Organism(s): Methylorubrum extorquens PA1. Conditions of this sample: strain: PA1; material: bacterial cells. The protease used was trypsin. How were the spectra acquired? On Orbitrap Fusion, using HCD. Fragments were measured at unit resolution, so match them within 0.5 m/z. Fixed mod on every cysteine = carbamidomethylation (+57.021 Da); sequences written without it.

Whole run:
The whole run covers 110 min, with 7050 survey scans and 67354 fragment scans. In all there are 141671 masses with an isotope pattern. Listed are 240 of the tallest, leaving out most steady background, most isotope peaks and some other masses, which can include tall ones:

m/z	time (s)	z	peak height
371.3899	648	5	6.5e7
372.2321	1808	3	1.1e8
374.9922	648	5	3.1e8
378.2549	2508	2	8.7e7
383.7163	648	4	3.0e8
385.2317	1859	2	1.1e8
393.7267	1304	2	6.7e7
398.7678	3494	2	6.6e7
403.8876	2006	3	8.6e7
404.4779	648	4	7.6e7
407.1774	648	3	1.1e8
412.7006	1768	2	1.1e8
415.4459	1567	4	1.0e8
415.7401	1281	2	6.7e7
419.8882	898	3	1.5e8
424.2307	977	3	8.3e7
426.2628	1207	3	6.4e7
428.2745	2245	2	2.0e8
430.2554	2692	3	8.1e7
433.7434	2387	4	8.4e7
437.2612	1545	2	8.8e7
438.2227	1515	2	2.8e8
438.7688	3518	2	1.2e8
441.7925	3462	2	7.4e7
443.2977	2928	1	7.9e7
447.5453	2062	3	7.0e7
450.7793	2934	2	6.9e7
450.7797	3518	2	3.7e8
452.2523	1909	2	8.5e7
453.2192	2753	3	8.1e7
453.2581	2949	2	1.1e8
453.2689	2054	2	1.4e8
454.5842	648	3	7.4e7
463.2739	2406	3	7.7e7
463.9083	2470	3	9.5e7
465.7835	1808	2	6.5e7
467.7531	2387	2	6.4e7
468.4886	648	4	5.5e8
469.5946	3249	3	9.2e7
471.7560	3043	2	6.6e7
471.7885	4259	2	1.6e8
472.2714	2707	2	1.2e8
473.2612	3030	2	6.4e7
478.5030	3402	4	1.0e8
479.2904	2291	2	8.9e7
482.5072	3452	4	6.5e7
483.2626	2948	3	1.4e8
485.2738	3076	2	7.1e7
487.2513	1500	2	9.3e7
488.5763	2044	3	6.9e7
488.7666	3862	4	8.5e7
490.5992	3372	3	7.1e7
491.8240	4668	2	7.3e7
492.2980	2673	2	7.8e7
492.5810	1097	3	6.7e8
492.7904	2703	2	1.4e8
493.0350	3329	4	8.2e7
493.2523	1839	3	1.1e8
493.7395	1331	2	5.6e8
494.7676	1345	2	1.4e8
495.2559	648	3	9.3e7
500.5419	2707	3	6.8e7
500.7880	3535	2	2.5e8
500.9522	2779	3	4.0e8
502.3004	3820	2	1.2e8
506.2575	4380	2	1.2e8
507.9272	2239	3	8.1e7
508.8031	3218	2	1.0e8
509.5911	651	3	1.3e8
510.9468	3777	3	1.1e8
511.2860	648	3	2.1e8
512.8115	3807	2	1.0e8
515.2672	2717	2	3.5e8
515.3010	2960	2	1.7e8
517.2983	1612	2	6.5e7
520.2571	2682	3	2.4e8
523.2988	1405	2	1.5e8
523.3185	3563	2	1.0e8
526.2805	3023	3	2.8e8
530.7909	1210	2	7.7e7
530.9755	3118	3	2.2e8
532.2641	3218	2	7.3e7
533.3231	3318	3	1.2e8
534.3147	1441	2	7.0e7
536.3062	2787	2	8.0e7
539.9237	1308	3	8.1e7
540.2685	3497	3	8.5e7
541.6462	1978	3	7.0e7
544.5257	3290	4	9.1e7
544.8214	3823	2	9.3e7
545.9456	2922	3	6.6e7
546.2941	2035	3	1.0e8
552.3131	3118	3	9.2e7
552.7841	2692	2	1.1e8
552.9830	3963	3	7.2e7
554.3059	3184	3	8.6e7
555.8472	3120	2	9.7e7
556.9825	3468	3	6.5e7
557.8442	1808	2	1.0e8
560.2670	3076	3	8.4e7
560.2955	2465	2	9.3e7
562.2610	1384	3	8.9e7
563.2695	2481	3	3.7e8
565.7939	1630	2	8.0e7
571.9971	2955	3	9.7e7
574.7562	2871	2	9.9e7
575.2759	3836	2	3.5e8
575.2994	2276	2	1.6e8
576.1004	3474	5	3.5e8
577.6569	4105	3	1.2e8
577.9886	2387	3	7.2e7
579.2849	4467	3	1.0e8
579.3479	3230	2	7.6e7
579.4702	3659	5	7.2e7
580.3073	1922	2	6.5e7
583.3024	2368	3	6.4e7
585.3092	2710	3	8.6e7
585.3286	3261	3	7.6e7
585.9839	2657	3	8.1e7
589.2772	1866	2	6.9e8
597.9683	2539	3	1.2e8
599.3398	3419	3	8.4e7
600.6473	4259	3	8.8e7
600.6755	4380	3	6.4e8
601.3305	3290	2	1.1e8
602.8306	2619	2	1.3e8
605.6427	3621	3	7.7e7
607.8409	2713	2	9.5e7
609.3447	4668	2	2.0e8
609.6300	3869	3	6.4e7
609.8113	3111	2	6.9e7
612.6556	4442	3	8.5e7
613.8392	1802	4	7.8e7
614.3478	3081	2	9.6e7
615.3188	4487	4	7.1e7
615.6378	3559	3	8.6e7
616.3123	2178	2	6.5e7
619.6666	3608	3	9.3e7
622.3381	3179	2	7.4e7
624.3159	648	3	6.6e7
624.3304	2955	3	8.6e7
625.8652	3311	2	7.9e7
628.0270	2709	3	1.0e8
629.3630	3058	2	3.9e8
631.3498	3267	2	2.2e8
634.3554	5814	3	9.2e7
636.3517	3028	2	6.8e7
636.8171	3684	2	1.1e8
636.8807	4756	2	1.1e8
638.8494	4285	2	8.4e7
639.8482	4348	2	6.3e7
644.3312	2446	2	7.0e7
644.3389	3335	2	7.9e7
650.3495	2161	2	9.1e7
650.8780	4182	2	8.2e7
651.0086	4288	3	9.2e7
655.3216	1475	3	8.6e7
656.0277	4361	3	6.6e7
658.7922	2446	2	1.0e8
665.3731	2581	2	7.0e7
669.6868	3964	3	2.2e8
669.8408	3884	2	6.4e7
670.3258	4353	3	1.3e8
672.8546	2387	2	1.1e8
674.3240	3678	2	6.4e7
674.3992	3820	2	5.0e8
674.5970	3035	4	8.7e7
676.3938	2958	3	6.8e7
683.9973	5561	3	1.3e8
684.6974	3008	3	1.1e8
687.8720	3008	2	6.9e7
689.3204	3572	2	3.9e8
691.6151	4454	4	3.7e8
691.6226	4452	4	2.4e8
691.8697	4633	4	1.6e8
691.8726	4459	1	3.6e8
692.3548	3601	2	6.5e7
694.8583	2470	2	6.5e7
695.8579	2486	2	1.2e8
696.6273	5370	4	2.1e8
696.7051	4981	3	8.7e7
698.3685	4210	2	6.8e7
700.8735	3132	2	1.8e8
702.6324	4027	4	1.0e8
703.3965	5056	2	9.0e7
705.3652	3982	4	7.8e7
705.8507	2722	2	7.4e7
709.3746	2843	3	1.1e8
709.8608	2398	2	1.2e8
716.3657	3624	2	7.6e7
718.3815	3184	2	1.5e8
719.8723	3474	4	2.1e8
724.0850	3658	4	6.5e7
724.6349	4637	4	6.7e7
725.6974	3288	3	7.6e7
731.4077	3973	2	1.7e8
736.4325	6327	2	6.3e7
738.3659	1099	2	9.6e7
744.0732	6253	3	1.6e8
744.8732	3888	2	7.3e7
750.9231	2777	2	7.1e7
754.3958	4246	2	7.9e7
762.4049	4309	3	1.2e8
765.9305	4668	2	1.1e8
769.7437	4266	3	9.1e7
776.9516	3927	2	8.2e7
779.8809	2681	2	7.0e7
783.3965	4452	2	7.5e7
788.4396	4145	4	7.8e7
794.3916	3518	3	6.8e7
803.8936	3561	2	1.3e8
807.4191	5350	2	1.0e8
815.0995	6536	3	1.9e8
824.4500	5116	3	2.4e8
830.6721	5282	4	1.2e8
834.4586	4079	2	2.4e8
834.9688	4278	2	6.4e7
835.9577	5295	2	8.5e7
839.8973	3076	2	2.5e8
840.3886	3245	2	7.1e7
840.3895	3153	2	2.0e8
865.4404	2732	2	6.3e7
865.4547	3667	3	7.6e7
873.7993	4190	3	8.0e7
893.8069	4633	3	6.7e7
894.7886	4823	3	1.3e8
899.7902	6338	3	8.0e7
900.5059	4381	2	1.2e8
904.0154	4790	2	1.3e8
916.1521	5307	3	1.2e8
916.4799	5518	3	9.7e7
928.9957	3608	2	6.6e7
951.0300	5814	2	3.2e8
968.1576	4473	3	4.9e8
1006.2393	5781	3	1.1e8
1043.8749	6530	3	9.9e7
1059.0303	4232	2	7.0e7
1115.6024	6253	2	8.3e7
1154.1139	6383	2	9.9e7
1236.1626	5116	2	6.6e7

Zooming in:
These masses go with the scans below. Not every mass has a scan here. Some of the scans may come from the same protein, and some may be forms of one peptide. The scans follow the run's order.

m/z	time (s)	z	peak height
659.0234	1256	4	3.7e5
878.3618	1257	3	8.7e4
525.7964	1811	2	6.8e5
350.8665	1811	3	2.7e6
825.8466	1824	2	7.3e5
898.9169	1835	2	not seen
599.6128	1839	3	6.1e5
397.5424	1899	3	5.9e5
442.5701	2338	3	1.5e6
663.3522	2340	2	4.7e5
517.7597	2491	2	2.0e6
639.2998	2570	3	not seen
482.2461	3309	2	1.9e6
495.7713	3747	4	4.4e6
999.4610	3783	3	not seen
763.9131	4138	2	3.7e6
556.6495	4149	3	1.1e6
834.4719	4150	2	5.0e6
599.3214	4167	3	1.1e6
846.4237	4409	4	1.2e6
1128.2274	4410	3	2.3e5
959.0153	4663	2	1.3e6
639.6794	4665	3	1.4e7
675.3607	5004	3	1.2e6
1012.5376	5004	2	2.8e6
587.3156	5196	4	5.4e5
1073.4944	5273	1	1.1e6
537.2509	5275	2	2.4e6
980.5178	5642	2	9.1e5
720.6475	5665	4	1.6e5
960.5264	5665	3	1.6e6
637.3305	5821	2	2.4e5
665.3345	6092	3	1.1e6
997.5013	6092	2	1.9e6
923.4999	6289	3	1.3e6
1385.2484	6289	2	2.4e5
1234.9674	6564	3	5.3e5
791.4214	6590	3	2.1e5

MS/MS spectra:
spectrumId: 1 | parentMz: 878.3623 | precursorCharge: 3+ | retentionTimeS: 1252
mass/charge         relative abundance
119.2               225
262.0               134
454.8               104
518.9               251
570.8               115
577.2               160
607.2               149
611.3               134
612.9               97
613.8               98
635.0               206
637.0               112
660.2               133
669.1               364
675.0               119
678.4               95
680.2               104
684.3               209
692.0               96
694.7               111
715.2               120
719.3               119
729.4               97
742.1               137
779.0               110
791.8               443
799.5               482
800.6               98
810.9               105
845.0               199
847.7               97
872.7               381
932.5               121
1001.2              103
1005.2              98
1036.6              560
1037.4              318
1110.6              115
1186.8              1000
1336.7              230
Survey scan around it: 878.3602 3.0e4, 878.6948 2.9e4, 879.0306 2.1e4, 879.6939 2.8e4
Assignments:
b(2): 262.0
y(10)(2+): 518.9
y(6): 607.2
b(11)(2+): 635.0
y(7)-H2O: 660.2
y(7): 678.4
b(12)(2+): 684.3
b(13)(2+): 742.1
y(22)(3+): 791.8
b(14)(2+): 799.5
y(23)(3+): 845.0
b(15)(2+): 847.7
parent-H2O(3+): 872.7
y(18)(2+): 932.5
y(19)(2+): 1001.2
y(10): 1036.6
y(10) isotope: 1037.4
y(22)(2+): 1186.8
Possible peptides:
1. TCPNCHGRGEVVDDPCTACSGAGR	90%
Protein: Chaperone protein DnaJ (dnaJ, A9W6R8, Methylorubrum extorquens)

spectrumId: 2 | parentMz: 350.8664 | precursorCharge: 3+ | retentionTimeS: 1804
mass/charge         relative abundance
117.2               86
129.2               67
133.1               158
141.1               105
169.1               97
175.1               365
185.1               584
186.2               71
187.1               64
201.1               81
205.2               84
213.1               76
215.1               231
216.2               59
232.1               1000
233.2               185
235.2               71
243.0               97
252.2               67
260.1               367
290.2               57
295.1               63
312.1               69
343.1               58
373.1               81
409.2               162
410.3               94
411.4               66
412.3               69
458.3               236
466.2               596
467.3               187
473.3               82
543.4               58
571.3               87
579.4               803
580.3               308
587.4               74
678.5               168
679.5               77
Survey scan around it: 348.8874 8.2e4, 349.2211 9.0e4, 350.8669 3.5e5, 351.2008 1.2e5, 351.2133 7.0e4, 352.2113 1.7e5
Assignments:
y(1): 175.1
a(2): 185.1
y(3)(2+): 205.2
b(2): 213.1
y(5)(2+): 290.2
y(2)-NH3: 295.1
y(2): 312.1
b(3): 373.1
y(3): 409.2
y(4): 466.2
y(4) isotope: 467.3
y(5): 579.4
y(5) isotope: 580.3
y(6): 678.5
y(6) isotope: 679.5
Possible peptides:
1. LVCVLGPHR	99%
Protein: Protein-L-isoaspartate O-methyltransferase (KEC54_26855, A0AAX3WEX1, Methylorubrum extorquens)

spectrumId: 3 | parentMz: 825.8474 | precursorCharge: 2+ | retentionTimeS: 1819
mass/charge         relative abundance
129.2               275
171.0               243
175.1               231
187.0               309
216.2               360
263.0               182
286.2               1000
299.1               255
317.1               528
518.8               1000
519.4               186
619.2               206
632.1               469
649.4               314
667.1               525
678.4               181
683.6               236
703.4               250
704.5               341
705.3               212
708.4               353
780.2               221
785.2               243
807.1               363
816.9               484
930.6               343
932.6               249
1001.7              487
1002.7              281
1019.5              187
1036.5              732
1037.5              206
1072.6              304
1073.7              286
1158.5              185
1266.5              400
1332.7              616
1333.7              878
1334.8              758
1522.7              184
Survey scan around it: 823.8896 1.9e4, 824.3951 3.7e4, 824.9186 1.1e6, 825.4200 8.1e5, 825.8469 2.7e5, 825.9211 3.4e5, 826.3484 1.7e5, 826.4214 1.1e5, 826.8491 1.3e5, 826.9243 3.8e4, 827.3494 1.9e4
Compared with scan 1, the neutral mass is about 982.38 Da lighter. Recurring here: that scan's y(7), y(10) and y(10)(2+).
Assignments:
y(1): 175.1
b(2): 187.0
b(3): 286.2
y(10)(2+): 518.8
y(7): 678.4
y(13)(2+): 683.6
parent-H2O(2+): 816.9
y(10)-NH3: 1019.5
y(10): 1036.5
y(10) isotope: 1037.5
y(12): 1266.5
Possible peptides:
1. GEVVDDPCTACSGAGR	90%
Protein: Chaperone protein DnaJ (dnaJ, A9W6R8, Methylorubrum extorquens)

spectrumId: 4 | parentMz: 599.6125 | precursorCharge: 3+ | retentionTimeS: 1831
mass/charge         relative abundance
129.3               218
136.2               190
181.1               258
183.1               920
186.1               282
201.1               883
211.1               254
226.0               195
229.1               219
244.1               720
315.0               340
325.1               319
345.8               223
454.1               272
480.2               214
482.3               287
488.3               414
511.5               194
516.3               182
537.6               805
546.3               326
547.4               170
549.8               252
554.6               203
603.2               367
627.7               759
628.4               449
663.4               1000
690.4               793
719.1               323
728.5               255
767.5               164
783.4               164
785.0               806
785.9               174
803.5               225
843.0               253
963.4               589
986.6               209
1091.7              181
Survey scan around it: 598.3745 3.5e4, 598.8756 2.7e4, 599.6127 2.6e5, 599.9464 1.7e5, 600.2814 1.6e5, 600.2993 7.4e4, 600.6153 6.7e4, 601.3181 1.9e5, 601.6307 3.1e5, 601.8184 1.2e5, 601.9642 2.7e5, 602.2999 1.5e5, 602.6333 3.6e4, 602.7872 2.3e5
Assignments:
immonium Y: 136.2
a(2): 201.1
b(2)-H2O: 211.1
b(2): 229.1
a(3): 315.0
b(3)-H2O: 325.1
y(6)(2+): 345.8
b(4)-H2O: 454.1
y(8)(2+): 482.3
y(4): 488.3
y(9)(2+): 546.3
b(9)(2+): 554.6
y(5): 603.2
y(10)(2+): 627.7
y(11)(2+): 663.4
y(6): 690.4
y(13)(2+): 785.0
y(7): 803.5
y(8): 963.4
Possible peptides:
1. EVNEAYQCLSDGQKR	99%
Protein: Chaperone protein DnaJ (dnaJ, A9W6R8, Methylorubrum extorquens)

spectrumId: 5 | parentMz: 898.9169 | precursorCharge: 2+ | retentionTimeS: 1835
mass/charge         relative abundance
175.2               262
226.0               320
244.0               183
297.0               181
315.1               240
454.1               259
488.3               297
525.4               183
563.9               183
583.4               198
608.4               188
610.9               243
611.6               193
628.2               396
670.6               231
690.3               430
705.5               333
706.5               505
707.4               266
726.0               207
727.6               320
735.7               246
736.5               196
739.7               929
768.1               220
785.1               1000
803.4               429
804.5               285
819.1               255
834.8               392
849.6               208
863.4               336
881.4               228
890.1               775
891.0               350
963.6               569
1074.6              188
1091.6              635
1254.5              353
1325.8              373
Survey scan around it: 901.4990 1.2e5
The same neutral mass as scan 4, in a different charge state and at about the same time. The peaks in common include that scan's y(4), y(6), y(7), y(8), y(10)(2+) and y(13)(2+).
Assignments:
y(1): 175.2
a(3): 315.1
b(4)-H2O: 454.1
y(4): 488.3
b(5)-H2O: 525.4
y(10)(2+): 628.2
y(6): 690.3
b(6): 706.5
b(6) isotope: 707.4
y(13)(2+): 785.1
y(7): 803.4
y(7) isotope: 804.5
y(14)(2+): 834.8
parent-H2O(2+): 890.1
y(8): 963.6
y(9)-NH3: 1074.6
y(9): 1091.6
y(10): 1254.5
y(11): 1325.8
Possible peptides:
1. EVNEAYQCLSDGQKR	99%
Protein: Chaperone protein DnaJ (dnaJ, A9W6R8, Methylorubrum extorquens)

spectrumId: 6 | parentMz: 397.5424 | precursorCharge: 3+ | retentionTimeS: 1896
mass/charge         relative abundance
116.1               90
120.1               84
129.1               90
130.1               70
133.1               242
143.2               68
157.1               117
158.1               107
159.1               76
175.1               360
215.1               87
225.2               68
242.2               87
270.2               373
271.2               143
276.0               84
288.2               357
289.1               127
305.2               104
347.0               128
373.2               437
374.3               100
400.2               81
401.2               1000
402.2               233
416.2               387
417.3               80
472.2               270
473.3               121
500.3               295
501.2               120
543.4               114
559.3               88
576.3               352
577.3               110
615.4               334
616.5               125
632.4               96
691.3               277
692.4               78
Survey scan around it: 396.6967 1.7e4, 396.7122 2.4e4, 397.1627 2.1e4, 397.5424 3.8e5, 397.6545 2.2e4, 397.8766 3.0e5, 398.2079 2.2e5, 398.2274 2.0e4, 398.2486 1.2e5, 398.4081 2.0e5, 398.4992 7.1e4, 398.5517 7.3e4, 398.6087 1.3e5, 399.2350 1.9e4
Assignments:
a(1): 129.1
y(1)-H2O: 157.1
y(1): 175.1
b(2): 270.2
y(2): 288.2
a(3): 373.2
b(3): 401.2
b(3) isotope: 402.2
y(3): 416.2
y(3) isotope: 417.3
b(4): 500.3
b(4) isotope: 501.2
y(4)-NH3: 559.3
y(4): 576.3
y(4) isotope: 577.3
b(5): 615.4
b(5) isotope: 616.5
y(5): 691.3
y(5) isotope: 692.4
Possible peptides:
1. RLMVDCQLR	99%
Protein: Protein-L-isoaspartate O-methyltransferase (KEC54_26855, A0AAX3WEX1, Methylorubrum extorquens)

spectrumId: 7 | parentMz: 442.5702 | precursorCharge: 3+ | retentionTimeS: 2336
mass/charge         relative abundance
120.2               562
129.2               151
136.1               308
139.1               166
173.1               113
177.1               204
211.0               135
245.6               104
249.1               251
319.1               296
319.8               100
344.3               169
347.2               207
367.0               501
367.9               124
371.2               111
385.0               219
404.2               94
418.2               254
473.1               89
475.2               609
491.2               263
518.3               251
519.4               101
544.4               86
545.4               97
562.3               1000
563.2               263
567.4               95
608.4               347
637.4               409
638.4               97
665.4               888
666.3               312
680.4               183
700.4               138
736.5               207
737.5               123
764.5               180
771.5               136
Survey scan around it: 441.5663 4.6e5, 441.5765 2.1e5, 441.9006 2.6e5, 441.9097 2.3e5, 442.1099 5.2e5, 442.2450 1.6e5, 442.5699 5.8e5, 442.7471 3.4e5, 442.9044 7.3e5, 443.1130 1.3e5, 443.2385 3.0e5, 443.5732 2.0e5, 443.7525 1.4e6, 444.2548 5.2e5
Assignments:
immonium F: 120.2
y(3): 347.2
b(3): 371.2
y(4): 418.2
y(5): 475.2
b(4): 518.3
b(4) isotope: 519.4
y(6): 562.3
y(6) isotope: 563.2
a(5): 637.4
b(5): 665.4
b(5) isotope: 666.3
b(6): 764.5
Possible peptides:
1. VRDFFVSGATRA	99%
Protein: Chaperone protein DnaJ (dnaJ, A9W6R8, Methylorubrum extorquens)

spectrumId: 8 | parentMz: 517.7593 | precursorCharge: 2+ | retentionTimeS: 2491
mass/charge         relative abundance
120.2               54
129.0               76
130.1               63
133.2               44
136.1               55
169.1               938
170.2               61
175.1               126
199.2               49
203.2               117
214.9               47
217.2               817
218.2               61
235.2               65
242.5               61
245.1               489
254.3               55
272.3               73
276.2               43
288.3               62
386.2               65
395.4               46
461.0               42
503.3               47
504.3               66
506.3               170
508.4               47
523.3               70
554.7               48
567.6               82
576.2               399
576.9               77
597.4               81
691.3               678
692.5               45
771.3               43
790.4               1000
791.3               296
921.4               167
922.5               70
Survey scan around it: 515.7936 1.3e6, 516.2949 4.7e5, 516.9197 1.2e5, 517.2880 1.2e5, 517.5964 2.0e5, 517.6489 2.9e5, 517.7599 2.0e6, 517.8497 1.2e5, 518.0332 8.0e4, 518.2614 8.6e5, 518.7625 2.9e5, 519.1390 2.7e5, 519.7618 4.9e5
Against scan 6, this peptide measures about 156.10 Da lighter. Recurring here: that scan's y(1), y(2), y(4) and y(5). Shifted by that mass: that scan's b(3) to 245.1 (b(2) here).
Assignments:
y(1): 175.1
a(2): 217.2
b(2): 245.1
y(2): 288.3
y(4): 576.2
y(5): 691.3
y(5) isotope: 692.5
y(6): 790.4
y(6) isotope: 791.3
y(7): 921.4
y(7) isotope: 922.5
Possible peptides:
1. LMVDCQLR	99%
Protein: Protein-L-isoaspartate O-methyltransferase (KEC54_26855, A0AAX3WEX1, Methylorubrum extorquens)

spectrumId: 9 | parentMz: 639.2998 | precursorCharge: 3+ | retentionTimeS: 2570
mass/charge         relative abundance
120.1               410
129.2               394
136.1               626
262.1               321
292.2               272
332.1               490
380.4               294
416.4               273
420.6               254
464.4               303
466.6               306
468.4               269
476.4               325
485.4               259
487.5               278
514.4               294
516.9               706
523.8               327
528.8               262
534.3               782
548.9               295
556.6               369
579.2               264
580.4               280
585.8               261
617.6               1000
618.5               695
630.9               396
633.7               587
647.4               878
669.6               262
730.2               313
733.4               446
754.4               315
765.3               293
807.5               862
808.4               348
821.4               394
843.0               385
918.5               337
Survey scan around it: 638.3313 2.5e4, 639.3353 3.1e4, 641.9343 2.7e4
Assignments:
immonium F: 120.1
y(1)-H2O: 129.2
immonium Y: 136.1
y(3): 332.1
y(8)(2+): 468.4
y(5): 534.3
parent-H2O(3+): 633.7
y(6): 647.4
y(7): 807.5
y(7) isotope: 808.4
b(14)(2+) or y(14)(2+): 821.4
Possible peptides:
1. FKEVNEAYQCLSDGQK	90%
Protein: Chaperone protein DnaJ (dnaJ, A9W6R8, Methylorubrum extorquens)

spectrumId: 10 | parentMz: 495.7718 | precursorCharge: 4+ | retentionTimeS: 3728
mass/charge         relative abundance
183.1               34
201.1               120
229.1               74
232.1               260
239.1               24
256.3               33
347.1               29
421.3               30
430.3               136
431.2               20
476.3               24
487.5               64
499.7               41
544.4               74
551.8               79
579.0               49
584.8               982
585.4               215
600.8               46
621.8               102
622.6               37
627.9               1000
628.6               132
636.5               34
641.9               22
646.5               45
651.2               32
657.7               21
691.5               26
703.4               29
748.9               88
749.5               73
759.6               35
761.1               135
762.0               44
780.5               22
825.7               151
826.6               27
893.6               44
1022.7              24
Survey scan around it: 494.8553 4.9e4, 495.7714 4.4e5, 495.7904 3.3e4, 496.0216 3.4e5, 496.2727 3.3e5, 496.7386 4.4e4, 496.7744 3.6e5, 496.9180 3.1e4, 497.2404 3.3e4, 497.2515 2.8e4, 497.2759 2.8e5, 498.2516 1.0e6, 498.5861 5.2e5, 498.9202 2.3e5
Assignments:
a(2): 201.1
b(2): 229.1
y(2): 232.1
y(3): 347.1
y(7)(2+): 430.3
y(9)(2+): 544.4
y(15)(3+): 584.8
y(10)(2+): 600.8
y(16)-H2O(3+): 621.8
y(16)(3+): 627.9
y(11)(2+): 636.5
y(13)(2+): 748.9
b(7): 780.5
b(8): 893.6
Possible peptides:
1. VEVRPQALLDQLRDDGR	99%
Protein: Protein-L-isoaspartate O-methyltransferase (KEC54_26855, A0AAX3WEX1, Methylorubrum extorquens)

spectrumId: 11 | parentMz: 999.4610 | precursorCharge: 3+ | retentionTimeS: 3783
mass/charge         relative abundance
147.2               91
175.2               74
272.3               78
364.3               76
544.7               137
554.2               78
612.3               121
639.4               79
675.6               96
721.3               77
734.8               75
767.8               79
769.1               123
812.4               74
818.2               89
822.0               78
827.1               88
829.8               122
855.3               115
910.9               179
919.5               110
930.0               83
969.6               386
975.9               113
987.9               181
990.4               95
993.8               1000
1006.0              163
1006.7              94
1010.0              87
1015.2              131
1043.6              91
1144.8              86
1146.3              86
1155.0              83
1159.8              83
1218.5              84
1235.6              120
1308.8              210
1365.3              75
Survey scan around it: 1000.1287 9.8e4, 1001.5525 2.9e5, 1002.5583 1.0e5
Assignments:
y(1): 147.2
y(3)-NH3: 364.3
y(10)(2+): 554.2
y(6)-NH3: 639.4
y(12)(2+): 675.6
y(16)(2+) or y(8)-NH3: 855.3
y(17)-NH3(2+) or y(17)-H2O(2+): 910.9
y(17)(2+): 919.5
y(9): 969.6
parent-H2O(3+): 993.8
b(9): 1159.8
b(23)(2+): 1308.8
Possible peptides:
1. QRELLQEFDQSASDENHPESAGFFSK	90%
Protein: Chaperone protein DnaJ (dnaJ, A9W6R8, Methylorubrum extorquens)

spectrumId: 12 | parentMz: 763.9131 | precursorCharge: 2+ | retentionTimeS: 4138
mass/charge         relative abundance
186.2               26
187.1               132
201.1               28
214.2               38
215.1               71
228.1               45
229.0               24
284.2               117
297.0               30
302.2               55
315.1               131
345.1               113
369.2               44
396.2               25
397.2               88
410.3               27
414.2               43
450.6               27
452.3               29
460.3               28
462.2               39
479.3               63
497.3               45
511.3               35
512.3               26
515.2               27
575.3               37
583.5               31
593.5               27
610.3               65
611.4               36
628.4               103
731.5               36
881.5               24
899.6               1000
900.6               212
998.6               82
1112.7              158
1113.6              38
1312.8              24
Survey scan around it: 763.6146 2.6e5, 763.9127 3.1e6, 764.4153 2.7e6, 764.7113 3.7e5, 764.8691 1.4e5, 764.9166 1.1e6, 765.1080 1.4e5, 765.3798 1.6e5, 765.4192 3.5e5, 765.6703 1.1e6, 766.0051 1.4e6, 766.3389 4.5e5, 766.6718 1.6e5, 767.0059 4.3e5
Assignments:
a(2): 187.1
b(2): 215.1
b(3)-H2O: 284.2
b(3): 302.2
y(3): 345.1
b(4)-H2O: 397.2
y(4): 460.3
b(5)-H2O: 511.3
y(5): 575.3
b(6)-H2O: 610.3
b(6): 628.4
y(7): 731.5
y(9)-H2O: 881.5
y(9): 899.6
y(9) isotope: 900.6
y(10): 998.6
y(11): 1112.7
y(11) isotope: 1113.6
y(13): 1312.8
Possible peptides:
1. TLSINVPAGVDDGLR	99%
Protein: Chaperone protein DnaJ (dnaJ, A9W6R8, Methylorubrum extorquens)

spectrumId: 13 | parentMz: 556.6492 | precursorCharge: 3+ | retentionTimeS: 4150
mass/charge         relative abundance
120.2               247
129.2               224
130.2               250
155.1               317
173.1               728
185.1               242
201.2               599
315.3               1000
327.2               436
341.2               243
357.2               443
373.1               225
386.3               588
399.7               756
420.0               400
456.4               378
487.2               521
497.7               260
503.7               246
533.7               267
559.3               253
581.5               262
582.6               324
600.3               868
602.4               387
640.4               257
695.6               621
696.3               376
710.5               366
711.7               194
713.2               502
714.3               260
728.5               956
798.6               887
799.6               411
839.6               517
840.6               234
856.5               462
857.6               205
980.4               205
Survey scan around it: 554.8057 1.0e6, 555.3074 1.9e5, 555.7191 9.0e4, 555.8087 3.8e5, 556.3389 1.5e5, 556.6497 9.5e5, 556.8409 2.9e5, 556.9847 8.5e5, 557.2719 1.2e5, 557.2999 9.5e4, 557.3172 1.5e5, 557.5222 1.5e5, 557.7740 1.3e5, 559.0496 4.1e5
Assignments:
y(1)-H2O: 129.2
y(3): 315.3
y(4): 386.3
y(5): 487.2
b(12)-H2O(2+): 582.6
y(6) or b(6): 600.3
b(7)-NH3: 696.3
y(8): 728.5
y(9): 856.5
y(9) isotope: 857.6
Possible peptides:
1. LGDTVNLVQGALTAPAK	90%
Protein: Protein-L-isoaspartate O-methyltransferase (KEC54_26855, A0AAX3WEX1, Methylorubrum extorquens)

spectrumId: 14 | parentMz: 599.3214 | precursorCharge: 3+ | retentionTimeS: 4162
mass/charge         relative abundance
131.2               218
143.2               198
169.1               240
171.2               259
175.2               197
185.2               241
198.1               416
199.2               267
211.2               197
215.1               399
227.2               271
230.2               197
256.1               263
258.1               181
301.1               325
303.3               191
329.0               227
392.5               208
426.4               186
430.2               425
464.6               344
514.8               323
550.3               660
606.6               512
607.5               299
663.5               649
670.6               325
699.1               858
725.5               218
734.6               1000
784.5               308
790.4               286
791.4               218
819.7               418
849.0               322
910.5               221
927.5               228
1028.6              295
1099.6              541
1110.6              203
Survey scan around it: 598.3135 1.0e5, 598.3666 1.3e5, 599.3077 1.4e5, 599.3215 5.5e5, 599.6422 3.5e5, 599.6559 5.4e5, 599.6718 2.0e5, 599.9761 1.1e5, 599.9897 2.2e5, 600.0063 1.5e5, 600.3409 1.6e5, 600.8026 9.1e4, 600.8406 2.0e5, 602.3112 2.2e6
Assignments:
a(2): 131.2
y(1): 175.2
b(3)-H2O: 198.1
b(4): 329.0
b(10)-H2O(2+): 426.4
y(4): 430.2
y(9)(2+): 514.8
y(10)(2+): 550.3
y(11)(2+): 606.6
y(12)(2+): 663.5
y(13)(2+): 699.1
y(14)-H2O(2+): 725.5
y(14)(2+): 734.6
y(7): 790.4
y(16)(2+): 819.7
y(8)-NH3: 910.5
y(8): 927.5
y(9): 1028.6
y(10): 1099.6
Possible peptides:
1. ASGLAALIATHNMDLAAR	99%
Protein: ABC transporter (BK022_09640, A0A1S1P696, Methylorubrum extorquens)

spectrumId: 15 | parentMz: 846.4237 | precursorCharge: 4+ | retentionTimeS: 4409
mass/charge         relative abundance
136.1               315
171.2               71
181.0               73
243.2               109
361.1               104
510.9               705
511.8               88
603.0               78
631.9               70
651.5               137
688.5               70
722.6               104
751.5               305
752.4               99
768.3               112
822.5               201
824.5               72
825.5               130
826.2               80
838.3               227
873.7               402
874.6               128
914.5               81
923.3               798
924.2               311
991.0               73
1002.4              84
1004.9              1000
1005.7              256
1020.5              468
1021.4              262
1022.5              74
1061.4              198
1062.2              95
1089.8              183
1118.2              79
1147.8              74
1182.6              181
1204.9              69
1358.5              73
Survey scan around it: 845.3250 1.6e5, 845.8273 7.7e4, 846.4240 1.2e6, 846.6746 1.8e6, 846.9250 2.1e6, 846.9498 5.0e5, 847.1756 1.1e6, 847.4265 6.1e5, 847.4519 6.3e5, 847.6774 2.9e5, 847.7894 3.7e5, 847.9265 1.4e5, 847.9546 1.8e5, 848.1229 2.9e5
Assignments:
immonium Y: 136.1
b(2)-H2O: 171.2
y(3)(2+): 181.0
y(3): 361.1
y(10)(2+): 510.9
y(13)(2+): 631.9
b(6): 651.5
y(14)(2+): 688.5
b(7): 722.6
y(7): 751.5
y(7) isotope: 752.4
y(8): 822.5
b(17)(2+): 873.7
b(18)(2+) or y(9): 923.3
y(10)-H2O or b(30)-H2O(3+): 1002.4
b(19)(2+): 1004.9
y(10): 1020.5
y(10) isotope: 1021.4
b(20)(2+): 1061.4
b(21)(2+): 1089.8
b(22)(2+): 1118.2
b(23)(2+): 1182.6
Possible peptides:
1. STLLHVAGLLERPDGGEVYIGGQPTAGMSDGER	90%
Protein: ABC transporter (BK022_09640, A0A1S1P696, Methylorubrum extorquens)

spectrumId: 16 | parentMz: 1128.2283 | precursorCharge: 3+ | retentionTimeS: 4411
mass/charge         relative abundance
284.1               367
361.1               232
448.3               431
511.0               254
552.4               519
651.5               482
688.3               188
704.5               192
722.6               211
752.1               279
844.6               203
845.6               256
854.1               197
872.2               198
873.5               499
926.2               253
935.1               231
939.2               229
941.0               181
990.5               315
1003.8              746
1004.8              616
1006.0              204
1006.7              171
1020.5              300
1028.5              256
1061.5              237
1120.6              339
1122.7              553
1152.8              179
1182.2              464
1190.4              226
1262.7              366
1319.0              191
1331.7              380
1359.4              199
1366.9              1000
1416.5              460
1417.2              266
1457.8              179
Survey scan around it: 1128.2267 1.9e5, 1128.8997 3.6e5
Same neutral mass as scan 15, in a different charge state and at about the same time. The peaks in common include scan 15's b(7), b(17)(2+), b(20)(2+), b(23)(2+), y(3), y(10), y(10)(2+) and y(14)(2+).
Assignments:
y(3): 361.1
y(10)(2+): 511.0
b(5): 552.4
b(6): 651.5
y(14)(2+): 688.3
b(7)-H2O: 704.5
b(7): 722.6
b(14)(2+): 752.1
b(17)(2+): 873.5
y(19)(2+) or b(28)(3+): 941.0
y(29)(3+): 990.5
y(10): 1020.5
b(20)(2+): 1061.5
b(23)(2+): 1182.2
y(13): 1262.7
y(27)(2+): 1366.9
y(28)(2+): 1416.5
Possible peptides:
1. STLLHVAGLLERPDGGEVYIGGQPTAGMSDGER	90%
Protein: ABC transporter (BK022_09640, A0A1S1P696, Methylorubrum extorquens)

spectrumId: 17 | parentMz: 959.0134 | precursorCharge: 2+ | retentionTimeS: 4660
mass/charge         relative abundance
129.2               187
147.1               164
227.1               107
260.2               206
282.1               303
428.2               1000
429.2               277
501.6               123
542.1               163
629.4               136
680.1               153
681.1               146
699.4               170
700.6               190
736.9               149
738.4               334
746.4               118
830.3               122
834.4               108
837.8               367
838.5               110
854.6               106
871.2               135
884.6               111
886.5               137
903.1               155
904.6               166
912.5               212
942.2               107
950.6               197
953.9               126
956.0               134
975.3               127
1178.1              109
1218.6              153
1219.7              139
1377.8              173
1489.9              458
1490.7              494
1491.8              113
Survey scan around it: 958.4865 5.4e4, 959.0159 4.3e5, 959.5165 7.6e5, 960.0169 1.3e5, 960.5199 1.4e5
Assignments:
b(2) or y(1)-H2O: 129.2
y(1): 147.1
y(2): 260.2
y(4): 428.2
y(4) isotope: 429.2
y(7): 699.4
b(8): 746.4
y(16)(2+): 837.8
b(12): 1218.6
b(12) isotope: 1219.7
b(15): 1489.9
b(15) isotope: 1490.7
Possible peptides:
1. AGDAFGARPLFDASLPALK	90%
Protein: Protein-L-isoaspartate O-methyltransferase (KEC54_26855, A0AAX3WEX1, Methylorubrum extorquens)

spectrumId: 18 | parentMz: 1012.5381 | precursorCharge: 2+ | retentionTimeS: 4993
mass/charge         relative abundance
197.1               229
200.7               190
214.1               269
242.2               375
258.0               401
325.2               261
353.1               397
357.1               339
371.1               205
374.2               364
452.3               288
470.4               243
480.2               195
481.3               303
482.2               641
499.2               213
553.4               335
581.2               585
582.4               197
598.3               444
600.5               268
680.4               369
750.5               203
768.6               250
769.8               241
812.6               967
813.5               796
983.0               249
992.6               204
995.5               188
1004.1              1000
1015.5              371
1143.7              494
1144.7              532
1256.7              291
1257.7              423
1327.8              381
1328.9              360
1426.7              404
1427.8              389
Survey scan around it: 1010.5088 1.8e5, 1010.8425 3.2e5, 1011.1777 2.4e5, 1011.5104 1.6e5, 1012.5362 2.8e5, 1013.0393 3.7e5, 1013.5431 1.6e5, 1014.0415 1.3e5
Assignments:
a(2): 214.1
b(2): 242.2
y(4): 374.2
y(5)-NH3: 470.4
b(5)-H2O: 481.3
b(5)-NH3: 482.2
b(5): 499.2
b(6)-NH3: 581.2
b(6): 598.3
y(6): 600.5
b(7)-NH3: 680.4
b(8)-H2O: 750.5
b(8): 768.6
y(8): 812.6
b(10)-H2O: 992.6
y(11): 1143.7
y(12): 1256.7
y(13): 1327.8
y(13) isotope: 1328.9
y(14): 1426.7
y(14) isotope: 1427.8
Possible peptides:
1. QLGAEVVALESDPDLIGAAR	90%
Protein: Protein-L-isoaspartate O-methyltransferase (KEC54_26855, A0AAX3WEX1, Methylorubrum extorquens)

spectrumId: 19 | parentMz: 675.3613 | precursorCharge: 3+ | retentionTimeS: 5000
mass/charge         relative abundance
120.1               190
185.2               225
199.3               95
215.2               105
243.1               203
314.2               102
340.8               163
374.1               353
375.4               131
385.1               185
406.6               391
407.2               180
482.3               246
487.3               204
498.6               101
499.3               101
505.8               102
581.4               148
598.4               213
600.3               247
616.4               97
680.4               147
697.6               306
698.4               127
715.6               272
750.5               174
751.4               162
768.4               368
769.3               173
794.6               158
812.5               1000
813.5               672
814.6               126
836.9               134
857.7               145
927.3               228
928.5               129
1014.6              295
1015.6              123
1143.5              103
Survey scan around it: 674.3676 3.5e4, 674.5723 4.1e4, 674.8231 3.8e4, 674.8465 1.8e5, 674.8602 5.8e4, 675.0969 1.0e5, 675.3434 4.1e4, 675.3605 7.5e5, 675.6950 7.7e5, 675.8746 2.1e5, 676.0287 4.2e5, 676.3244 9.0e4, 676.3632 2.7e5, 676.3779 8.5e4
The same neutral mass as scan 18, at another charge and at about the same time. The peaks in common include that scan's b(5), b(6), b(8), y(4), y(6), y(8) and y(11).
Assignments:
y(4): 374.1
y(8)(2+): 406.6
b(5)-NH3: 482.3
y(5): 487.3
b(5): 499.3
b(10)(2+): 505.8
b(6)-NH3: 581.4
b(6): 598.4
y(6): 600.3
b(7)-NH3: 680.4
b(7): 697.6
y(7): 715.6
b(8)-H2O: 750.5
b(8): 768.4
b(8) isotope: 769.3
y(8): 812.5
y(8) isotope: 813.5
y(9): 927.3
y(9) isotope: 928.5
y(10): 1014.6
y(10) isotope: 1015.6
y(11): 1143.5
Possible peptides:
1. QLGAEVVALESDPDLIGAAR	99%
Protein: Protein-L-isoaspartate O-methyltransferase (KEC54_26855, A0AAX3WEX1, Methylorubrum extorquens)

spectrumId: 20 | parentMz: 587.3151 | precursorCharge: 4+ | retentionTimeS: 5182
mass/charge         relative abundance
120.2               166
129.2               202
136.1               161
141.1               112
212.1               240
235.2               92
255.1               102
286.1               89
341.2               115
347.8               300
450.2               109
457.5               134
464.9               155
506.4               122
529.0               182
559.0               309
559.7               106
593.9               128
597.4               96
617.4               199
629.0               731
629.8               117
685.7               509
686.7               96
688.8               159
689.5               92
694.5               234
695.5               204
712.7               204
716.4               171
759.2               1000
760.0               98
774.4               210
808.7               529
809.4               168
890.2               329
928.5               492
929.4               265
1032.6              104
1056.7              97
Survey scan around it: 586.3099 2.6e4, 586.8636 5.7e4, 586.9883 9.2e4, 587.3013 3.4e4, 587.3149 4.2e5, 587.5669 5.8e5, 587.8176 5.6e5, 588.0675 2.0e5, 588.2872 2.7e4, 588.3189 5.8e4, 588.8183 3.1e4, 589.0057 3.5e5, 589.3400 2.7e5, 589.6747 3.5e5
Assignments:
immonium F: 120.2
immonium Y: 136.1
b(3): 212.1
a(4): 255.1
y(2)-NH3: 286.1
y(5)(2+): 347.8
y(3): 450.2
y(11)(3+): 457.5
y(7)(2+): 464.9
y(8)(2+): 529.0
y(14)(3+): 593.9
y(4): 597.4
y(10)(2+): 629.0
y(11)(2+): 685.7
y(17)(3+): 688.8
y(5): 694.5
y(18)(3+): 712.7
y(12)(2+): 759.2
y(13)(2+): 808.7
y(14)(2+): 890.2
y(7): 928.5
y(7) isotope: 929.4
y(17)(2+): 1032.6
y(8): 1056.7
Possible peptides:
1. GGPAGDLYVFLSIKPHPFFQR	99%
Protein: Chaperone protein DnaJ (dnaJ, A9W6R8, Methylorubrum extorquens)

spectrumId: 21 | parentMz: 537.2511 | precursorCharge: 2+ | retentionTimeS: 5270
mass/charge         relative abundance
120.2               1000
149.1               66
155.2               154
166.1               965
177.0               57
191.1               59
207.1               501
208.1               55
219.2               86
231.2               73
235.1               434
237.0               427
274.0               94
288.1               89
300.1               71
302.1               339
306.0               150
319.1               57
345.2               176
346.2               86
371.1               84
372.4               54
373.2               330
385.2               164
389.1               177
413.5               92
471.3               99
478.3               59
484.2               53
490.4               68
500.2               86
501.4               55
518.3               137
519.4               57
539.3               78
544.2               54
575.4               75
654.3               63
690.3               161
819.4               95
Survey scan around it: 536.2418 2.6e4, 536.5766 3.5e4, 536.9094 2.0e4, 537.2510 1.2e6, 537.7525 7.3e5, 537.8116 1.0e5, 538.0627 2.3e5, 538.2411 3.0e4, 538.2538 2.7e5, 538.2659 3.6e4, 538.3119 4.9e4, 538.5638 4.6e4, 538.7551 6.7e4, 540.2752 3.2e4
Assignments:
immonium F: 120.2
y(1)-NH3: 149.1
y(1): 166.1
a(2): 207.1
y(2)-H2O: 219.2
b(2): 235.1
y(2): 237.0
b(3)-H2O: 288.1
b(3): 306.0
b(4)-H2O: 389.1
b(7): 690.3
b(8)-H2O: 819.4
Possible peptides:
1. SFATEPGFAF	99%
Protein: Protein-L-isoaspartate O-methyltransferase (KEC54_26855, A0AAX3WEX1, Methylorubrum extorquens)

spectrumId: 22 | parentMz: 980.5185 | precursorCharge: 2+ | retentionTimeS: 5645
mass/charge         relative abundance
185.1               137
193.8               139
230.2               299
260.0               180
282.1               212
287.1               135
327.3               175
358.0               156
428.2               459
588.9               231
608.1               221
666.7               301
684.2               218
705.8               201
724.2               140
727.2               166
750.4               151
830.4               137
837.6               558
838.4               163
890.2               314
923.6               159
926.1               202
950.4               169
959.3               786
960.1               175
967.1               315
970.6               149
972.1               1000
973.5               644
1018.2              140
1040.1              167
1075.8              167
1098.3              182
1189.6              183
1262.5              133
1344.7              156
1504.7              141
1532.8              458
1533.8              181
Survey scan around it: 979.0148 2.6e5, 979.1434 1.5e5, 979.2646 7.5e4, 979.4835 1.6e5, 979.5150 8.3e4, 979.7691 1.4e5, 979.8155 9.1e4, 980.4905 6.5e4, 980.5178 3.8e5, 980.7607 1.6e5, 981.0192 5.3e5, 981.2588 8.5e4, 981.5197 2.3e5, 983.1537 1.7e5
Assignments:
y(2): 260.0
b(3): 287.1
b(4): 358.0
y(4): 428.2
b(13)(2+): 666.7
y(16)(2+): 837.6
y(18)(2+): 923.6
a(15): 1504.7
b(15): 1532.8
b(15) isotope: 1533.8
Possible peptides:
1. (carb)-AGDAFGARPLFDASLPALK	35%
Protein: Protein-L-isoaspartate O-methyltransferase (KEC54_26855, A0AAX3WEX1, Methylorubrum extorquens), if the peptide is right

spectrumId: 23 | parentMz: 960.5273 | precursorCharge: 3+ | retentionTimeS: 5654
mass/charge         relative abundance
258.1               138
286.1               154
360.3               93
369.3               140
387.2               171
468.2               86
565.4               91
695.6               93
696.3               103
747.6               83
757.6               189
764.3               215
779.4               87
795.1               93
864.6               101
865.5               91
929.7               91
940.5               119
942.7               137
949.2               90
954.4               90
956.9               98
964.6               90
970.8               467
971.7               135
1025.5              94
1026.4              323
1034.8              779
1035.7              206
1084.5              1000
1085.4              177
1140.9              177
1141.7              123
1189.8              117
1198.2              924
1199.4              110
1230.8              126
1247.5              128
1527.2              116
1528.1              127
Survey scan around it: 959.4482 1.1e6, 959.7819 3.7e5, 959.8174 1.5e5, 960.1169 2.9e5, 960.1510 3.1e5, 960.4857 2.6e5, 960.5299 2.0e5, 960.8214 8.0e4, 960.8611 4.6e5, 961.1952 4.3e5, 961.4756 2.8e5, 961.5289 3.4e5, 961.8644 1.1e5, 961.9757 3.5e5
Assignments:
a(3): 258.1
b(3): 286.1
b(4)-H2O: 369.3
b(4): 387.2
b(5)-H2O: 468.2
b(7)-H2O: 695.6
b(7)-NH3: 696.3
y(7): 757.6
y(15)(2+): 764.3
b(9): 940.5
y(20)(2+): 970.8
y(21)(2+): 1034.8
y(22)(2+): 1084.5
y(23)(2+): 1140.9
y(12): 1230.8
y(25)(2+): 1247.5
Possible peptides:
1. LGDTVNLVQGALTAPAKGGPFDAILVEGR	90%
Protein: Protein-L-isoaspartate O-methyltransferase (KEC54_26855, A0AAX3WEX1, Methylorubrum extorquens)

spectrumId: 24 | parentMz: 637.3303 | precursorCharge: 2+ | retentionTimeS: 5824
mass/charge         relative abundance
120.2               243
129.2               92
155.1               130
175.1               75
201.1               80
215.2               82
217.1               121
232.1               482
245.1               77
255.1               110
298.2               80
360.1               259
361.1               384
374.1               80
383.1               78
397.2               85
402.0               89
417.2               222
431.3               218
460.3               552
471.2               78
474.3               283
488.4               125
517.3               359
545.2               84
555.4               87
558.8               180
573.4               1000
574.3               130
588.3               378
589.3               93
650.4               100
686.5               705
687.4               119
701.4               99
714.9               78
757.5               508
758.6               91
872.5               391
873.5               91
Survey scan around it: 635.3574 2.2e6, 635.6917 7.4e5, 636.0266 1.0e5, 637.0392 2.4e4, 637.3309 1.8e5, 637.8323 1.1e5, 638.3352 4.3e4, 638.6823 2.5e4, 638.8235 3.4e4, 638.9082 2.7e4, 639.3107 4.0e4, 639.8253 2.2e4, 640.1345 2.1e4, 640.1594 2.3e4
Assignments:
immonium F: 120.2
y(1): 175.1
y(2)-NH3: 215.2
y(2): 232.1
b(3): 255.1
y(3): 361.1
a(4): 374.1
y(4): 460.3
b(5): 517.3
y(5)-H2O: 555.4
y(10)(2+): 558.8
y(5): 573.4
y(5) isotope: 574.3
b(6): 588.3
b(6) isotope: 589.3
y(6): 686.5
y(6) isotope: 687.4
b(7): 701.4
y(7): 757.5
y(7) isotope: 758.6
y(8): 872.5
y(8) isotope: 873.5
Possible peptides:
1. (carb)-GGPFDAILVEGR	90%
Protein: Protein-L-isoaspartate O-methyltransferase (KEC54_26855, A0AAX3WEX1, Methylorubrum extorquens)

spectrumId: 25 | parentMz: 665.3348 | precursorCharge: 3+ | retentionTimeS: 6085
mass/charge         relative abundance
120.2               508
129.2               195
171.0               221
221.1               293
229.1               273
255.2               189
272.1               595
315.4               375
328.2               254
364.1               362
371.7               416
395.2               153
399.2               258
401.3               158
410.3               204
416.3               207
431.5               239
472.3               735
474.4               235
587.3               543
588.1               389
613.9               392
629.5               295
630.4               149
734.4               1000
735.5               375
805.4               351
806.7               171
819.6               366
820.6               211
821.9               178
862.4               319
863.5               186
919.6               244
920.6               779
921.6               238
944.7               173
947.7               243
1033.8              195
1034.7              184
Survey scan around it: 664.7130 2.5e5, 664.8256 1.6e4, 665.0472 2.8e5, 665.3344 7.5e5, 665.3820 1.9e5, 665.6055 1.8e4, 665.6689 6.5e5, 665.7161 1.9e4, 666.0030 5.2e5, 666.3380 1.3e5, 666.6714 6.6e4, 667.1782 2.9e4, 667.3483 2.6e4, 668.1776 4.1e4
Assignments:
immonium F: 120.2
a(2): 221.1
y(2)-NH3: 255.2
y(2): 272.1
b(3): 364.1
y(4): 472.3
y(5): 587.3
y(6): 734.4
y(6) isotope: 735.5
y(7): 805.4
b(8): 862.4
b(8) isotope: 863.5
y(8): 920.6
y(8) isotope: 921.6
Possible peptides:
1. TFDVNDVAVLDAFDTVPR	99%
Protein: Protein-L-isoaspartate O-methyltransferase (KEC54_26855, A0AAX3WEX1, Methylorubrum extorquens)

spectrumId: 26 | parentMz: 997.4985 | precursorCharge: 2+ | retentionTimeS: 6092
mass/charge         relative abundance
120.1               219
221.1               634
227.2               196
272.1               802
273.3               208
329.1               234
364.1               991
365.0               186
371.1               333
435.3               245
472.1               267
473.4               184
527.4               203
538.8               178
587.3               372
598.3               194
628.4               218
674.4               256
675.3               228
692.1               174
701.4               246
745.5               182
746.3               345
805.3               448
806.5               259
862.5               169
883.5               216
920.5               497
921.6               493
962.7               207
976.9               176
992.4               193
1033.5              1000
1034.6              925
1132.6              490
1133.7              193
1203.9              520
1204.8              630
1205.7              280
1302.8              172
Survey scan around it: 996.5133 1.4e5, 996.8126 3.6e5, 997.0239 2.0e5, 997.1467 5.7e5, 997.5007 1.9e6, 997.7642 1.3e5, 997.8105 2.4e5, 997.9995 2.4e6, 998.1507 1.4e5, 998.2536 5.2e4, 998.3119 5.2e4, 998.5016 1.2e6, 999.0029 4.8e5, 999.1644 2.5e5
Same neutral mass as scan 25, in a different charge state and at about the same time. Recurring here: that scan's b(3), b(8), y(2), y(4), y(5), y(7) and y(8).
Assignments:
immonium F: 120.1
a(2): 221.1
y(2): 272.1
b(3): 364.1
b(3) isotope: 365.0
y(3): 371.1
a(4): 435.3
y(4): 472.1
y(5): 587.3
b(6)-H2O: 674.4
b(6): 692.1
y(7): 805.3
b(8): 862.5
y(8): 920.5
y(9): 1033.5
y(10): 1132.6
y(10) isotope: 1133.7
y(11): 1203.9
y(12): 1302.8
Possible peptides:
1. TFDVNDVAVLDAFDTVPR	99%
Protein: Protein-L-isoaspartate O-methyltransferase (KEC54_26855, A0AAX3WEX1, Methylorubrum extorquens)

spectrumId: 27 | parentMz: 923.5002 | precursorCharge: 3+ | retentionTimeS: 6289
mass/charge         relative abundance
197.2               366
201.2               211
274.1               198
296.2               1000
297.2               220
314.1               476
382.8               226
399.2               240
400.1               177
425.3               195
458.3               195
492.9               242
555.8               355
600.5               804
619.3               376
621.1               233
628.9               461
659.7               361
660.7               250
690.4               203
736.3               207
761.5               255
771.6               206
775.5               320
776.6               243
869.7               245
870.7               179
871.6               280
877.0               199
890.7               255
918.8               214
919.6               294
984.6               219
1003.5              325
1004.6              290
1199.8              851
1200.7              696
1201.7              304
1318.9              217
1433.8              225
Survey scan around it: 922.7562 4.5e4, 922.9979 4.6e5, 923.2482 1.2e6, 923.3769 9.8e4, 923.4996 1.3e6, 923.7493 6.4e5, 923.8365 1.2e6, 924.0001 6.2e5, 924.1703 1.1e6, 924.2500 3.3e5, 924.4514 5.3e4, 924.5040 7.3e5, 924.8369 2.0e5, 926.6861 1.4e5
Assignments:
b(2): 197.2
y(2): 274.1
y(11)(2+): 600.5
b(13)(2+): 628.9
b(15)(2+): 736.3
a(8): 771.6
y(7): 775.5
y(8): 890.7
y(9): 1003.5
y(11): 1199.8
y(11) isotope: 1200.7
Possible peptides:
1. VPISMVTAALSGEITVPVIDGSQTQVR	90%
Protein: Chaperone protein DnaJ (dnaJ, A9W6R8, Methylorubrum extorquens)

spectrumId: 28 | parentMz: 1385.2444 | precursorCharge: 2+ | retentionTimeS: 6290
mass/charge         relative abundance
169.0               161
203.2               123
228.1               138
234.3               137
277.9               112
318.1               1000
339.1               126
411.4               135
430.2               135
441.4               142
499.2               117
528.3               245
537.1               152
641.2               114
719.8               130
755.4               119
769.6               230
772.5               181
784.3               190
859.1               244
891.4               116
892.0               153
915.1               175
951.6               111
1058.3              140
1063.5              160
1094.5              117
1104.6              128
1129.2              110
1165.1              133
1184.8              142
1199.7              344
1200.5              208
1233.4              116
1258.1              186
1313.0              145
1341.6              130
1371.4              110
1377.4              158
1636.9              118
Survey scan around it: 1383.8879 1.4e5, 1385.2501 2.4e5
Assignments:
a(2): 169.0
b(5): 528.3
y(8): 891.4
Possible peptides:
1. VPISMVTAALSGEITVPVIDGSQTQ(deam)VR	25%
2. VPISMVTAALSGEITVPVIDGSQ(deam)TQVR	20%
3. VPISMVTAALSGEITVPVIDGSQTQVR isolated at M+1	10%
Protein: Chaperone protein DnaJ (dnaJ, A9W6R8, Methylorubrum extorquens), if the peptide is right

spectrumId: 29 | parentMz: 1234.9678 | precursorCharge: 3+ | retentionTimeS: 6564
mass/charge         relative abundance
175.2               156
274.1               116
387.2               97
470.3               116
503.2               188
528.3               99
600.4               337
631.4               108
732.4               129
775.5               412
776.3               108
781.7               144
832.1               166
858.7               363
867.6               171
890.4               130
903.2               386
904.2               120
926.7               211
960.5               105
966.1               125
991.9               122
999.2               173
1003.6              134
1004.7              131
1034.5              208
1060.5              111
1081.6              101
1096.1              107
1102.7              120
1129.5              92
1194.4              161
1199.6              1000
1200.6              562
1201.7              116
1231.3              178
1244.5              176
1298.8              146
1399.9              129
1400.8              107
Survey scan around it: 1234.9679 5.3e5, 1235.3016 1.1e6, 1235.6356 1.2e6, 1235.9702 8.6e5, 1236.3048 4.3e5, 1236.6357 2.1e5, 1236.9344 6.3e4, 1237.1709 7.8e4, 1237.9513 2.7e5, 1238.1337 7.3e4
Compared with scan 27, this peptide measures about 934.40 Da heavier. The peaks in common include that scan's y(2), y(7), y(8), y(9), y(11) and y(11)(2+). Moved by the same mass, divided by the ion's charge: scan 27's b(13)(2+) to 1096.1 (b(21)(2+) here).
Assignments:
y(1): 175.2
y(2): 274.1
y(4): 503.2
y(11)(2+): 600.4
y(5): 631.4
y(7): 775.5
y(7) isotope: 776.3
b(14)(2+): 781.7
b(15)(2+): 832.1
b(16)-H2O(2+): 858.7
b(16)(2+): 867.6
y(8): 890.4
b(17)(2+): 903.2
y(9): 1003.6
b(9): 1034.5
b(21)(2+): 1096.1
y(10): 1102.7
b(23)-H2O(2+): 1194.4
y(11): 1199.6
y(11) isotope: 1200.6
y(12): 1298.8
y(13): 1399.9
y(13) isotope: 1400.8
Possible peptides:
1. DGADLFCRVPISMVTAALSGEITVPVIDGSQTQVR	99%
Protein: Chaperone protein DnaJ (dnaJ, A9W6R8, Methylorubrum extorquens)

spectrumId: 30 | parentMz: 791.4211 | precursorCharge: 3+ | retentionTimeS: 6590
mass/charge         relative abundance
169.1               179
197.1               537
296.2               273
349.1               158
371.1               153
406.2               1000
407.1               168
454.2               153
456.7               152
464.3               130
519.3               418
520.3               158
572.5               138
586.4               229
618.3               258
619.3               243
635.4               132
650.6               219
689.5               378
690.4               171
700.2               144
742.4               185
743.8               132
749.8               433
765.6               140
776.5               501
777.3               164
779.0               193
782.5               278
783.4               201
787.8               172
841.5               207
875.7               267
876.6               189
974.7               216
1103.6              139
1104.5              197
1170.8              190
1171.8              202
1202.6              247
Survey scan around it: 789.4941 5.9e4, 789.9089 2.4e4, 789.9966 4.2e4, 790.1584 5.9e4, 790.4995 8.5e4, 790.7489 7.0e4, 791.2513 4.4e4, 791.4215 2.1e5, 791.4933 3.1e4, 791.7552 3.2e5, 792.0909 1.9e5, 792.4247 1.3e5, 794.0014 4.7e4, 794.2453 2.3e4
Assignments:
b(2)-NH3: 169.1
y(3): 349.1
y(4): 406.2
y(4) isotope: 407.1
y(5): 519.3
y(5) isotope: 520.3
y(6): 618.3
y(13)(2+): 635.4
b(12)(2+): 650.6
y(7): 689.5
y(7) isotope: 690.4
b(13)(2+): 700.2
b(7): 742.4
b(14)(2+): 749.8
y(8): 776.5
y(8) isotope: 777.3
b(8): 841.5
y(10): 974.7
b(10): 1103.6
y(12): 1170.8
b(11): 1202.6
Possible peptides:
1. NAADLEQVFDVPVVVSAVLGSSR	99%
Protein: Flagellar motor switch protein FliN (fliY, A0A1S1NV60, Methylorubrum extorquens)

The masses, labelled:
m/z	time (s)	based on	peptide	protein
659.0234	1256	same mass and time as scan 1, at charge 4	TCPNCHGRGEVVDDPCTACSGAGR	dnaJ
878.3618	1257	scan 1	TCPNCHGRGEVVDDPCTACSGAGR	dnaJ
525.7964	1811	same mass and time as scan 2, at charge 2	LVCVLGPHR	Protein-L-isoaspartate O-methyltransferase (A0AAX3WEX1)
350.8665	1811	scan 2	LVCVLGPHR	Protein-L-isoaspartate O-methyltransferase (A0AAX3WEX1)
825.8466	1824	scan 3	GEVVDDPCTACSGAGR	dnaJ
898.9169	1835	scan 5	EVNEAYQCLSDGQKR	dnaJ
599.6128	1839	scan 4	EVNEAYQCLSDGQKR	dnaJ
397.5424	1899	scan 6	RLMVDCQLR	Protein-L-isoaspartate O-methyltransferase (A0AAX3WEX1)
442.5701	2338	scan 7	VRDFFVSGATRA	dnaJ
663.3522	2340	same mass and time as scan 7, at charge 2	VRDFFVSGATRA	dnaJ
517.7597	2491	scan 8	LMVDCQLR	Protein-L-isoaspartate O-methyltransferase (A0AAX3WEX1)
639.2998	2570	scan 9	FKEVNEAYQCLSDGQK	dnaJ
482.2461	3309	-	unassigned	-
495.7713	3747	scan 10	VEVRPQALLDQLRDDGR	Protein-L-isoaspartate O-methyltransferase (A0AAX3WEX1)
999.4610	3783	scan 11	QRELLQEFDQSASDENHPESAGFFSK	dnaJ
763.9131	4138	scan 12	TLSINVPAGVDDGLR	dnaJ
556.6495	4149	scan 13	LGDTVNLVQGALTAPAK	Protein-L-isoaspartate O-methyltransferase (A0AAX3WEX1)
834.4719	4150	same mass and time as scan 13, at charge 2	LGDTVNLVQGALTAPAK	Protein-L-isoaspartate O-methyltransferase (A0AAX3WEX1)
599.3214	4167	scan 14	ASGLAALIATHNMDLAAR	ABC transporter (A0A1S1P696)
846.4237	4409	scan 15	STLLHVAGLLERPDGGEVYIGGQPTAGMSDGER	ABC transporter (A0A1S1P696)
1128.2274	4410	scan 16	STLLHVAGLLERPDGGEVYIGGQPTAGMSDGER	ABC transporter (A0A1S1P696)
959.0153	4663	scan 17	AGDAFGARPLFDASLPALK	Protein-L-isoaspartate O-methyltransferase (A0AAX3WEX1)
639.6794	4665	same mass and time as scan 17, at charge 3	AGDAFGARPLFDASLPALK	Protein-L-isoaspartate O-methyltransferase (A0AAX3WEX1)
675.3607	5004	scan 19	QLGAEVVALESDPDLIGAAR	Protein-L-isoaspartate O-methyltransferase (A0AAX3WEX1)
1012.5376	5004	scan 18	QLGAEVVALESDPDLIGAAR	Protein-L-isoaspartate O-methyltransferase (A0AAX3WEX1)
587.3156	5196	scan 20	GGPAGDLYVFLSIKPHPFFQR	dnaJ
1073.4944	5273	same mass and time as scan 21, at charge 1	SFATEPGFAF	Protein-L-isoaspartate O-methyltransferase (A0AAX3WEX1)
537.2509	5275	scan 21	SFATEPGFAF	Protein-L-isoaspartate O-methyltransferase (A0AAX3WEX1)
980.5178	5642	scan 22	(carb)-AGDAFGARPLFDASLPALK (only a guess)	Protein-L-isoaspartate O-methyltransferase (A0AAX3WEX1), if the peptide is right
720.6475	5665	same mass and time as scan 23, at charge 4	LGDTVNLVQGALTAPAKGGPFDAILVEGR	Protein-L-isoaspartate O-methyltransferase (A0AAX3WEX1)
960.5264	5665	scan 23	LGDTVNLVQGALTAPAKGGPFDAILVEGR	Protein-L-isoaspartate O-methyltransferase (A0AAX3WEX1)
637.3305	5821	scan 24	(carb)-GGPFDAILVEGR	Protein-L-isoaspartate O-methyltransferase (A0AAX3WEX1)
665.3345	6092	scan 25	TFDVNDVAVLDAFDTVPR	Protein-L-isoaspartate O-methyltransferase (A0AAX3WEX1)
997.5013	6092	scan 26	TFDVNDVAVLDAFDTVPR	Protein-L-isoaspartate O-methyltransferase (A0AAX3WEX1)
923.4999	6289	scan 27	VPISMVTAALSGEITVPVIDGSQTQVR	dnaJ
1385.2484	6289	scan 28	VPISMVTAALSGEITVPVIDGSQTQ(deam)VR (only a guess)	dnaJ, if the peptide is right
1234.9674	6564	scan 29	DGADLFCRVPISMVTAALSGEITVPVIDGSQTQVR	dnaJ
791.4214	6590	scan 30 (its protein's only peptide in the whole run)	NAADLEQVFDVPVVVSAVLGSSR	fliY (rests on one peptide)

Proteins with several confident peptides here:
- Scans 1, 3, 4, 5, 7, 9, 11, 12, 20, 27 and 29: 10 peptides of Chaperone protein DnaJ (dnaJ, A9W6R8, Methylorubrum extorquens). These scans cover residues 47-63, 192-215, 221-235, 248-303 and 348-385 of its 385 residues. Scan 28 may belong here too.
- Scans 2, 6, 8, 10, 13, 17, 18, 19, 21, 23, 24, 25 and 26: 11 peptides of Protein-L-isoaspartate O-methyltransferase (KEC54_26855, A0AAX3WEX1, Methylorubrum extorquens). These scans cover residues 9-35, 102-121, 124-178 and 188-216 of its 216 residues. Scan 22 may belong here too.
- Scans 14, 15 and 16: 2 peptides of ABC transporter (BK022_09640, A0A1S1P696, Methylorubrum extorquens). These scans cover residues 58-90 and 203-220 of its 236 residues.